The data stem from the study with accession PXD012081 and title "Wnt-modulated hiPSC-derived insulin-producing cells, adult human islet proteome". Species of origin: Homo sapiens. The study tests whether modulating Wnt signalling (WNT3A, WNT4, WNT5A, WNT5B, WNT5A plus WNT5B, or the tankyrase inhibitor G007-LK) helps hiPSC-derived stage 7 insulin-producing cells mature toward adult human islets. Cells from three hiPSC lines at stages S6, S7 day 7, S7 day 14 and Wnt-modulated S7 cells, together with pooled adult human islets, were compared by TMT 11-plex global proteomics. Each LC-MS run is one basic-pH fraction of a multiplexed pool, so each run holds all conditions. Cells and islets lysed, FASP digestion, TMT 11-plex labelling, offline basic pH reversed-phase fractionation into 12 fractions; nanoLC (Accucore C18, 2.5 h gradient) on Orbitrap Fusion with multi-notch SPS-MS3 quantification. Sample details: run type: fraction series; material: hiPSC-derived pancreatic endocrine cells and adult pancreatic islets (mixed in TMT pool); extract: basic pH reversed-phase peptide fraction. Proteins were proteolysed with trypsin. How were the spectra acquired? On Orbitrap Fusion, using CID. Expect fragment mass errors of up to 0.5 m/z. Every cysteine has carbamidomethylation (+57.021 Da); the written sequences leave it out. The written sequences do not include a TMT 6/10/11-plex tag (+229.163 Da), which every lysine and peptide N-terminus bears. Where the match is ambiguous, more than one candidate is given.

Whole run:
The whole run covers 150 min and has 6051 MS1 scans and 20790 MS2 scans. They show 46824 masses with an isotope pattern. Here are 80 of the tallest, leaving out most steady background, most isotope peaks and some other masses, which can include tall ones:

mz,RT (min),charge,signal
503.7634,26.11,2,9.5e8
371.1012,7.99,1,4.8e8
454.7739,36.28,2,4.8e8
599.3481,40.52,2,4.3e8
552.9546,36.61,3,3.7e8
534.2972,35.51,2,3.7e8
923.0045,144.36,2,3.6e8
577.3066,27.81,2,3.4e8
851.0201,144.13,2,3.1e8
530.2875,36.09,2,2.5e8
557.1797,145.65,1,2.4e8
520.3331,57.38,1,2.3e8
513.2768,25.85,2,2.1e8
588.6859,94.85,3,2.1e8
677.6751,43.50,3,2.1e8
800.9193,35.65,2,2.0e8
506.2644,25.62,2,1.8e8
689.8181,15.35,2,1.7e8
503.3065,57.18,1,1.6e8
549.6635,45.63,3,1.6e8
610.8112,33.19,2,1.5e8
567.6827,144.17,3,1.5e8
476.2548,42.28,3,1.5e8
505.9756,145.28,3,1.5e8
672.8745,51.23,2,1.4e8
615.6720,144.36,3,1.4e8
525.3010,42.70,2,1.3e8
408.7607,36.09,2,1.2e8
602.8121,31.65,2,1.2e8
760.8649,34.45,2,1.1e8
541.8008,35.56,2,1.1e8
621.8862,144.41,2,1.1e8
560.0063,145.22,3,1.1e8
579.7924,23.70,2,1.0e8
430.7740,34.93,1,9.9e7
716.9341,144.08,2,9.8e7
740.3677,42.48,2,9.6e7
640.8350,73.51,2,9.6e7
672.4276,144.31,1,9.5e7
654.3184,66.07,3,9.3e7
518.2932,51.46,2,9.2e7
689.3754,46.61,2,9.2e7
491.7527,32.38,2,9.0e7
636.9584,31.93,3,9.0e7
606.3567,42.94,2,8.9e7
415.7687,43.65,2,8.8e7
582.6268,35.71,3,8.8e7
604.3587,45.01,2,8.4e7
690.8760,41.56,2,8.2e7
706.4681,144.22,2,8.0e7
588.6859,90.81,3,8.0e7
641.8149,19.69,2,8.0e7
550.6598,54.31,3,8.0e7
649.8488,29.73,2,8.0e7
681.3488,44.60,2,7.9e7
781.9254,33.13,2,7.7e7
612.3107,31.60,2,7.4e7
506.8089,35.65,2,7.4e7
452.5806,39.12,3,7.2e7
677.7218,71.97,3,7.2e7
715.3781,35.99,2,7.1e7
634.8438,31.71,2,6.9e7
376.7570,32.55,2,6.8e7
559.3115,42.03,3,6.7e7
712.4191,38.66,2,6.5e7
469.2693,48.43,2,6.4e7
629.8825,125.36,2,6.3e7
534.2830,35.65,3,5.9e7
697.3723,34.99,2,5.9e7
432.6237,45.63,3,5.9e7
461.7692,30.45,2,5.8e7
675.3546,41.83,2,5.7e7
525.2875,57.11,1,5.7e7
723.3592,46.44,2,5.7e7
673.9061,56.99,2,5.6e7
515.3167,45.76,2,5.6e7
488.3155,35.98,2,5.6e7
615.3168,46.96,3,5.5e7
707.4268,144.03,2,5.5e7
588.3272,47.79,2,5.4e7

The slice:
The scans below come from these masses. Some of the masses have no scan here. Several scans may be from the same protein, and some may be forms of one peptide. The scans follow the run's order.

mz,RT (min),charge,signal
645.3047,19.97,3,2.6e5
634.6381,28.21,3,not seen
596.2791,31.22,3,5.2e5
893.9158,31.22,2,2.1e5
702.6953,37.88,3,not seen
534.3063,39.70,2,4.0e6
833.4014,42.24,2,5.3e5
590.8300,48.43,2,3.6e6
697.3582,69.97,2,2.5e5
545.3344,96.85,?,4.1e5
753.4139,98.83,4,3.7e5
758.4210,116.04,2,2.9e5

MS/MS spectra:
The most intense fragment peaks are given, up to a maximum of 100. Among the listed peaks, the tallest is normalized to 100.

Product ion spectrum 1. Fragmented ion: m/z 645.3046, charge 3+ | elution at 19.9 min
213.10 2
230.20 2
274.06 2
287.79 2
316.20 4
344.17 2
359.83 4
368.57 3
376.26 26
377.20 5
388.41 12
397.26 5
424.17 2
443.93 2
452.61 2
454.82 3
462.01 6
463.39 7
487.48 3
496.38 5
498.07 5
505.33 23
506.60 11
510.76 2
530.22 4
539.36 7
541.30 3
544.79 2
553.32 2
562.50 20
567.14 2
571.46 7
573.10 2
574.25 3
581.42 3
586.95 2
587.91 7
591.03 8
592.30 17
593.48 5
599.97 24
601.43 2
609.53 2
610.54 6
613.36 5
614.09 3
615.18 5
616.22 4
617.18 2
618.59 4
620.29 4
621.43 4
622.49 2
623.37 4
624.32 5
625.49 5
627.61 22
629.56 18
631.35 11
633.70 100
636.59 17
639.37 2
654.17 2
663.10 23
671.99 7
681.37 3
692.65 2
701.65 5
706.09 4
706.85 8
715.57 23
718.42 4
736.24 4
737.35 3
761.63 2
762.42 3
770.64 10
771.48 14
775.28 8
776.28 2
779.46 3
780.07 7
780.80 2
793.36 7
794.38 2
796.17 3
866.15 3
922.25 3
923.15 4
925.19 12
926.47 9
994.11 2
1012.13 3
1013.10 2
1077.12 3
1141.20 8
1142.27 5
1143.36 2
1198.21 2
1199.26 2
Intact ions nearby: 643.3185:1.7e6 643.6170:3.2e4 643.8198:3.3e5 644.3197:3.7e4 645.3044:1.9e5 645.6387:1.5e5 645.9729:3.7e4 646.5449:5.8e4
Ranked matches:
  YSSNDESEGSGSEK, firm
Explained peaks:
  376.26 y1+
  377.20 y1+ M+1
  505.33 y2+ or y8++
  506.60 b7++
  574.25 y3-H2O+
  592.30 y3+
  593.48 y3+ M+1
  599.97 b9++
  627.61 y10++
  631.35 y4-H2O+
  681.37 b4+
  715.57 b12++
  771.48 y13++
  793.36 y6+
  794.38 y6+ M+1

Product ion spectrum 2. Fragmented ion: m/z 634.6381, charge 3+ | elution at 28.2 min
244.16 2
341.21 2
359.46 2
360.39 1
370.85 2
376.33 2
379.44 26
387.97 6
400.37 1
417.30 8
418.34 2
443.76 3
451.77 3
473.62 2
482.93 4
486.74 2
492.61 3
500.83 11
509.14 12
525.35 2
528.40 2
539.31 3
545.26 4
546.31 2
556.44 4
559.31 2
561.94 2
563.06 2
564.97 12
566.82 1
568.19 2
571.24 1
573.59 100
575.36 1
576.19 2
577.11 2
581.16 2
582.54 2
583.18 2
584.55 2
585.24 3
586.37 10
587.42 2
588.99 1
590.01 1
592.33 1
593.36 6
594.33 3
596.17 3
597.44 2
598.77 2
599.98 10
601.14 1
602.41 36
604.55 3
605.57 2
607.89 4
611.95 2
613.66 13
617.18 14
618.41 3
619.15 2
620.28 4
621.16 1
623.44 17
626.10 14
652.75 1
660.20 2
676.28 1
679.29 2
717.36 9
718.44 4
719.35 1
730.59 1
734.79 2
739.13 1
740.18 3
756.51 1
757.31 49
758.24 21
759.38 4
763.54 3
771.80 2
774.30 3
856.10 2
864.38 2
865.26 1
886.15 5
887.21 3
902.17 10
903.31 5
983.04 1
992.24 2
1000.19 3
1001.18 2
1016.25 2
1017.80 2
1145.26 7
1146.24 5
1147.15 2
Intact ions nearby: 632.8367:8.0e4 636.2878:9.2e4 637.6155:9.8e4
Ranked matches:
  VAGEMGQNEPDQGGQR, firm
Explained peaks:
  379.44 y7++
  417.30 y4+
  418.34 y4+ M+1
  443.76 y8++
  500.83 y9++
  509.14 b8++
  545.26 y5+
  546.31 y5+ M+1
  564.97 y10++
  573.59 b9++
  586.37 b4+
  587.42 b4+ M+1
  593.36 y11++
  660.20 y6+
  717.36 b5+
  718.44 b5+ M+1
  757.31 y7+
  758.24 y7+ M+1
  771.80 b13++
  774.30 b6+
  864.38 b15++

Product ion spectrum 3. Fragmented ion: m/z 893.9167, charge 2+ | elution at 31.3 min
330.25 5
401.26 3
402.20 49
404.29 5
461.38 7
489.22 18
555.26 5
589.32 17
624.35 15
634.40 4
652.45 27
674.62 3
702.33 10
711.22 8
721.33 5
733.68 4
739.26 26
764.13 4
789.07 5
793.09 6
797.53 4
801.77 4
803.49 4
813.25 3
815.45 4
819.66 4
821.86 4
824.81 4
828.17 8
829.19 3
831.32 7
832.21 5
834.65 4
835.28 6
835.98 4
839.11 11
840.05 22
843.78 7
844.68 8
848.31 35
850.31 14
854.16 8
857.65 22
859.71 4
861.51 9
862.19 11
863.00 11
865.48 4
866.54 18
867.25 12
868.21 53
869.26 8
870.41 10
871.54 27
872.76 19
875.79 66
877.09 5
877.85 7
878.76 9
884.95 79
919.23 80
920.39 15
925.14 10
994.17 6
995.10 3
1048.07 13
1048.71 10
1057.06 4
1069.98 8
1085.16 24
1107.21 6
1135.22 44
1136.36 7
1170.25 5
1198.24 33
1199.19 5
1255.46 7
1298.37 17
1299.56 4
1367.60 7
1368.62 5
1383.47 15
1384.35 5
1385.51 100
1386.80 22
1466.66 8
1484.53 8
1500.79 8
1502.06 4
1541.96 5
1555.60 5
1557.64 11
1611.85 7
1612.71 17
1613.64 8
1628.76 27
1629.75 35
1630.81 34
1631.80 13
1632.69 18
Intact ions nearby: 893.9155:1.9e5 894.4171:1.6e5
Ranked matches:
  GDSYSEGCLGQTGAR, firm
Explained peaks:
  402.20 b2+
  404.29 y4+
  489.22 b3+
  589.32 y6+
  702.33 y7+
  711.22 a5+
  721.33 b5-H2O+
  739.26 b5+
  850.31 b6-H2O+
  862.19 y8+
  868.21 b6+
  869.26 b6+ M+1
  884.95 prec-H2O++
  919.23 y9+
  920.39 y9+ M+1
  925.14 b7+
  1085.16 b8+
  1135.22 y11+
  1136.36 y11+ M+1
  1198.24 b9+
  1199.19 b9+ M+1
  1255.46 b10+
  1298.37 y12+
  1299.56 y12+ M+1
  1367.60 y13-H2O+
  1368.62 y13-H2O+ M+1
  1383.47 b11+
  1384.35 b11+ M+1
  1385.51 y13+
  1484.53 b12+
  1612.71 b14+
  1613.64 b14+ M+1

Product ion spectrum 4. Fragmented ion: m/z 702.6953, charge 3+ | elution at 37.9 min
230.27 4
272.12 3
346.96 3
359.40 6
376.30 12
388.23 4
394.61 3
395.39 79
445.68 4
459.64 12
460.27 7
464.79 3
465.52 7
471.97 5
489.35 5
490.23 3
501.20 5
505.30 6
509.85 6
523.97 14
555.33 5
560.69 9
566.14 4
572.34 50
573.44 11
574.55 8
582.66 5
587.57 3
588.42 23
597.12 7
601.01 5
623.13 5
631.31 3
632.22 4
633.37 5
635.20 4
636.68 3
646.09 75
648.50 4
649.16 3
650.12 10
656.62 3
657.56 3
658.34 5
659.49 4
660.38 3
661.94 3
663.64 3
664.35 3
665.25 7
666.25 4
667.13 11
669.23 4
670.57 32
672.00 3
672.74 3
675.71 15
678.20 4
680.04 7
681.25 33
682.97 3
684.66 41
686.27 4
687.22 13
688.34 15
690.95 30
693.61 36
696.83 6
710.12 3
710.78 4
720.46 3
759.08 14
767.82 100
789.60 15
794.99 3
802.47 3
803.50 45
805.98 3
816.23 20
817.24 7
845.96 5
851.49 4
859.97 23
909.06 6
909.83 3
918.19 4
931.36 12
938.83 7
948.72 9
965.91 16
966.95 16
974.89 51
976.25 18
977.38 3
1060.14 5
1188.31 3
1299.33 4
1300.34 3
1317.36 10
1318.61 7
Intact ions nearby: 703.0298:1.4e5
Ranked matches:
  KSDEQEDEDAIVNR, firm
Explained peaks:
  388.23 y3+
  395.39 b3++
  459.64 b4++
  501.20 y4+
  523.97 b5++
  572.34 y5+
  573.44 y5+ M+1
  588.42 b6++
  646.09 b7++
  687.22 y6+
  759.08 b9-H2O++
  767.82 b9++
  789.60 b3+
  803.50 b10++
  816.23 y7+
  817.24 y7+ M+1
  859.97 b11++
  931.36 y8+
  1317.36 y11+

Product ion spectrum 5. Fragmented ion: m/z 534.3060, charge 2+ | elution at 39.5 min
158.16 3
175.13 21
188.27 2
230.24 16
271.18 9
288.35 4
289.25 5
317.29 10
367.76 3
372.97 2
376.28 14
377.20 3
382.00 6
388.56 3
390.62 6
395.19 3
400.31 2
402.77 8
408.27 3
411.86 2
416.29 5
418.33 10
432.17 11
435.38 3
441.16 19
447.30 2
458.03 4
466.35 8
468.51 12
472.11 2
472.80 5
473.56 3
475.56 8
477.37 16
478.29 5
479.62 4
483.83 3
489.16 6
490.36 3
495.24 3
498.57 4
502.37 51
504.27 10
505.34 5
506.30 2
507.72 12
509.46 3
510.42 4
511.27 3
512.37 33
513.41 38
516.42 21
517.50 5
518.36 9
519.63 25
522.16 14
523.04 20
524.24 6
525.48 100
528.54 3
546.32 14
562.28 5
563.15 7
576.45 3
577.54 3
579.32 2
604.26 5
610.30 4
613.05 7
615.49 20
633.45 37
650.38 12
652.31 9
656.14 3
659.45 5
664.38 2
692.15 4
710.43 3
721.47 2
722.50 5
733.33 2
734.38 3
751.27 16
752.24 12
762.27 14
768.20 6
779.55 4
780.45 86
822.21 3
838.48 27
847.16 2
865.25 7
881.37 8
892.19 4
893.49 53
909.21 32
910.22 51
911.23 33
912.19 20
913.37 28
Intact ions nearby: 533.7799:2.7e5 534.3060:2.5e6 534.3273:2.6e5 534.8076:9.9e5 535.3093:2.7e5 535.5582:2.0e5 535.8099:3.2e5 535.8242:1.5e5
Ranked matches:
  STGASFIR, firm
Explained peaks:
  175.13 y1+
  271.18 y2-NH3+
  289.25 a1+
  317.29 b1+
  376.28 y7++
  400.31 b2-H2O+
  418.33 b2+
  435.38 y3+
  447.30 a3+
  504.27 y4-H2O+
  518.36 a4+
  525.48 prec-H2O++
  546.32 b4+
  633.45 b5+
  650.38 y6+
  734.38 y7-NH3+
  751.27 y7+
  780.45 b6+
  893.49 b7+

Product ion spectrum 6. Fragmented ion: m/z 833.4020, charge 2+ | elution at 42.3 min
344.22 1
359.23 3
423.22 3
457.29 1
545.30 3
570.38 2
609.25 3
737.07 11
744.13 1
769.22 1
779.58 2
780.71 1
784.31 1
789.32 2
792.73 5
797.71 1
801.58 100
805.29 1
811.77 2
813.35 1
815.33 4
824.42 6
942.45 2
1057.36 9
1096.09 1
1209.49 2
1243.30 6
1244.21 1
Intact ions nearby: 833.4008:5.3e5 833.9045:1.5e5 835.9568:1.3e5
Ranked matches:
  NIINEEDADTM(ox)R, firm
Explained peaks:
  344.22 b1+
  423.22 y3+
  457.29 b2+
  570.38 b3+
  609.25 y5+
  824.42 prec-H2O++
  942.45 b6+
  1057.36 b7+

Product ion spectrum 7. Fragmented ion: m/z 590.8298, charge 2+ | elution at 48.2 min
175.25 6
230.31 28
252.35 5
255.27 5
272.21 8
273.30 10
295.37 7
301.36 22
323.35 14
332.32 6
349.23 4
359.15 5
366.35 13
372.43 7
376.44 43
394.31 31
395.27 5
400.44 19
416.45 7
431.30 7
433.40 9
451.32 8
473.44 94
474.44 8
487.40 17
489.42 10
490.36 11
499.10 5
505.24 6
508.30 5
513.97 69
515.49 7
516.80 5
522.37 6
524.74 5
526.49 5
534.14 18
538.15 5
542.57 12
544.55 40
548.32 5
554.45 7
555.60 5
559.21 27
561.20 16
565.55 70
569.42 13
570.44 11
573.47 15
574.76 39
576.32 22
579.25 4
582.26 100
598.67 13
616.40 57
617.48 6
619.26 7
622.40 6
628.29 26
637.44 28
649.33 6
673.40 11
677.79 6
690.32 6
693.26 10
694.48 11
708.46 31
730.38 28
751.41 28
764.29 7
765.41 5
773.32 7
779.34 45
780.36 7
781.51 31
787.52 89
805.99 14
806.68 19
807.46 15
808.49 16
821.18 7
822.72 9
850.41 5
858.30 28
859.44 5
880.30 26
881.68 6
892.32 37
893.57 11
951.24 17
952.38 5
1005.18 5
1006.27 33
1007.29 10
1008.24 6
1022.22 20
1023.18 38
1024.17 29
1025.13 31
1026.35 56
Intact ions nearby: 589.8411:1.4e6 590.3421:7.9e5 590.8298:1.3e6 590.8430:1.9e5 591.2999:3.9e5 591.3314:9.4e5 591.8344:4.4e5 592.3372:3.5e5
Ranked matches:
  AVSEYLNR, firm
Explained peaks:
  175.25 y1+
  272.21 y2-NH3+
  273.30 a1+
  301.36 b1+
  400.44 b2+
  487.40 b3+
  548.32 y4-NH3+
  565.55 y4+
  616.40 b4+
  617.48 b4+ M+1
  694.48 y5+
  764.29 y6-NH3+
  779.34 b5+
  780.36 b5+ M+1
  781.51 y6+
  880.30 y7+
  892.32 b6+

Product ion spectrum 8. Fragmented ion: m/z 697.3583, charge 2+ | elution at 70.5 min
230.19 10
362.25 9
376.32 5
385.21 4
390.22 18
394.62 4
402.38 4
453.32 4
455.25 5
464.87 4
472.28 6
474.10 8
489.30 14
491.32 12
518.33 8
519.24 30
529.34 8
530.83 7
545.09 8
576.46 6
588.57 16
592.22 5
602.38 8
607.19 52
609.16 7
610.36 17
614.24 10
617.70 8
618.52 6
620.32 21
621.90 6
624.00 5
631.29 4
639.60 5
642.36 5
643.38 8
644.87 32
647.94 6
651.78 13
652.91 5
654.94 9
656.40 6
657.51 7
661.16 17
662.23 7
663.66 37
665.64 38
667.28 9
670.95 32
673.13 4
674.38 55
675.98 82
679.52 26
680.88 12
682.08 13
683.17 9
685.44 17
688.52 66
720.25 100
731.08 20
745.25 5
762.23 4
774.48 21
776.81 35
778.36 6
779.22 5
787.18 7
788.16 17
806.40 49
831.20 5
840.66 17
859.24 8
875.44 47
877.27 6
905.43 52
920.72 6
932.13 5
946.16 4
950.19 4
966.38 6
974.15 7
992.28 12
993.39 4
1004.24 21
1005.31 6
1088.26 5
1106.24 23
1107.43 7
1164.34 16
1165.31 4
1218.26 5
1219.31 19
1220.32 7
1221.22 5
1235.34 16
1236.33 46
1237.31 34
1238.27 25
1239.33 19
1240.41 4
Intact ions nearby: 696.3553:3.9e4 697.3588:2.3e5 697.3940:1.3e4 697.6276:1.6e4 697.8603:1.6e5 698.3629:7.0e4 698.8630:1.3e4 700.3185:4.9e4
Ranked matches:
  CETWVSNLR, firm
Explained peaks:
  362.25 a1+
  385.21 y3-NH3+
  390.22 b1+
  402.38 y3+
  472.28 y4-NH3+
  489.30 y4+
  491.32 a2+
  519.24 b2+
  592.22 a3+
  602.38 b3-H2O+
  620.32 b3+
  688.52 prec-H2O++
  774.48 y6+
  778.36 a4+
  806.40 b4+
  875.44 y7+
  905.43 b5+

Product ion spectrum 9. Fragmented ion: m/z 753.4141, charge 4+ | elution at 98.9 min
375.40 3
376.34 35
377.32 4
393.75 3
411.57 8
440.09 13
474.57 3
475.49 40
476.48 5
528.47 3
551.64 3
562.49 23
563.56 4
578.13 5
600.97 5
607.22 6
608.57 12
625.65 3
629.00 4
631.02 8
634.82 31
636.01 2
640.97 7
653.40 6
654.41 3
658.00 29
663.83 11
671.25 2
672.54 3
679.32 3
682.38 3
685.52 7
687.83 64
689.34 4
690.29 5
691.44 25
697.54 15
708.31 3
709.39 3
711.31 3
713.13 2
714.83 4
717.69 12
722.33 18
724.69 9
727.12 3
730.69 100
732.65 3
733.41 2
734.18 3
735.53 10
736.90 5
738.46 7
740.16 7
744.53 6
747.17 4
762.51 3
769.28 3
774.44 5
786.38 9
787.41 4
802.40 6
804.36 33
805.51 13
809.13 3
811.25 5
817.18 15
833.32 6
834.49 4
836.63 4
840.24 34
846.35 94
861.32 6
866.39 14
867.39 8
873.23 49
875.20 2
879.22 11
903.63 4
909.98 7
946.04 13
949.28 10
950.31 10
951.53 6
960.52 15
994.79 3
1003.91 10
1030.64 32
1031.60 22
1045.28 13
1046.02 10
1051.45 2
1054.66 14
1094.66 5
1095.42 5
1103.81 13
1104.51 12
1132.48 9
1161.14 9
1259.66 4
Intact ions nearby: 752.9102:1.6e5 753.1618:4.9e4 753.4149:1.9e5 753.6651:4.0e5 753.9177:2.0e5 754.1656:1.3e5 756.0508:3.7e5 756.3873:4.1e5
Ranked matches:
  LASEKEVVECQSTSTVGGQSVK, firm
Explained peaks:
  376.34 y1+
  377.32 y1+ M+1
  475.49 y2+
  476.48 y2+ M+1
  562.49 y3+
  563.56 y3+ M+1
  608.57 b7++
  658.00 b8++
  672.54 y4-H2O+
  804.36 y6+
  805.51 y6+ M+1
  866.39 b11++
  903.63 y7+
  960.52 b13++
  1054.66 b15++
  1104.51 b16++
  1132.48 b17++
  1161.14 b18++

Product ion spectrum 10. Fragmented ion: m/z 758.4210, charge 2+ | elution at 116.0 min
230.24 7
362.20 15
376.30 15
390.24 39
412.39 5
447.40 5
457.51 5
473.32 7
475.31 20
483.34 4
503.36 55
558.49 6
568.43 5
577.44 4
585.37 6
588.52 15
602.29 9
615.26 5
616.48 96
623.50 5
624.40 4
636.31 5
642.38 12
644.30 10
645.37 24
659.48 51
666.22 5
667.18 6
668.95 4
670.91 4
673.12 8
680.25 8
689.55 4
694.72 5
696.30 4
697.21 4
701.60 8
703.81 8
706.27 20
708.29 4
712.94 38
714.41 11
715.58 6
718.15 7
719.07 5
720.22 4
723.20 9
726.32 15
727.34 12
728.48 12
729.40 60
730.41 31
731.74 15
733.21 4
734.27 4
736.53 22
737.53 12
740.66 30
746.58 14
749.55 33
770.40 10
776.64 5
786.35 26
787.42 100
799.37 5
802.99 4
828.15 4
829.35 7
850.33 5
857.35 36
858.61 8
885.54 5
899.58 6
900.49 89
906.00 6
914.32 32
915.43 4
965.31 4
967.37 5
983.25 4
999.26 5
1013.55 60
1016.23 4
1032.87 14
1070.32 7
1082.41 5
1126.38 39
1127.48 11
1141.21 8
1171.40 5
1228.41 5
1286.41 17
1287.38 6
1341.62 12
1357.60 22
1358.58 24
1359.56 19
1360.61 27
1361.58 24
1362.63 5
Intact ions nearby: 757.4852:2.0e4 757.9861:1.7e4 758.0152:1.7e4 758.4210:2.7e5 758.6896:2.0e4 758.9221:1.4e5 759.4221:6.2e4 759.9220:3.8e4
Ranked matches:
  CLIIGAGPCGLR, firm
Explained peaks:
  362.20 a1+
  390.24 b1+
  475.31 a2+
  503.36 b2+
  585.37 y5-NH3+
  588.52 a3+
  602.29 y5+
  616.48 b3+
  642.38 y6-NH3+
  659.48 y6+
  701.60 a4+
  729.40 b4+
  730.41 y7+
  749.55 prec-H2O++
  770.40 y8-NH3+
  786.35 b5+
  787.42 y8+
  857.35 b6+
  900.49 y9+
  914.32 b7+
  915.43 b7+ M+1
  1013.55 y10+
  1126.38 y11+
  1127.48 y11+ M+1
  1341.62 b11+

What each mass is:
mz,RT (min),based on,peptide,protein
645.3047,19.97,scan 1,YSSNDESEGSGSEK,RSF1
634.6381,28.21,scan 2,VAGEMGQNEPDQGGQR,HSD17B10
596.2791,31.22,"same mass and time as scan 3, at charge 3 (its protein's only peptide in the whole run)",GDSYSEGCLGQTGAR,TMEM50A (rests on one peptide)
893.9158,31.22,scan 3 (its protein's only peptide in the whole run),GDSYSEGCLGQTGAR,TMEM50A (rests on one peptide)
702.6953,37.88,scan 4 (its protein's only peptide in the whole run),KSDEQEDEDAIVNR,LMBR1 (rests on one peptide)
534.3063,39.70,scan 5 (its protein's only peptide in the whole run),STGASFIR,MYO6 (rests on one peptide)
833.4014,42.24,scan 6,NIINEEDADTM(ox)R,RSF1
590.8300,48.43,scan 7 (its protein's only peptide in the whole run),AVSEYLNR,TFAP2B (rests on one peptide)
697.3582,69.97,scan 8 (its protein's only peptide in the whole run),CETWVSNLR,DLK1 (rests on one peptide)
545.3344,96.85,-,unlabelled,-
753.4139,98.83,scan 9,LASEKEVVECQSTSTVGGQSVK,RSF1
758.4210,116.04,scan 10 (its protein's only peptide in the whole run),CLIIGAGPCGLR,MICAL3 (rests on one peptide)

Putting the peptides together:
- Scans 1, 6 and 9: 3 peptides of Remodeling and spacing factor 1 (RSF1, Q96T23). These scans cover residues 139-150, 641-662 and 856-869 of its 1441 residues.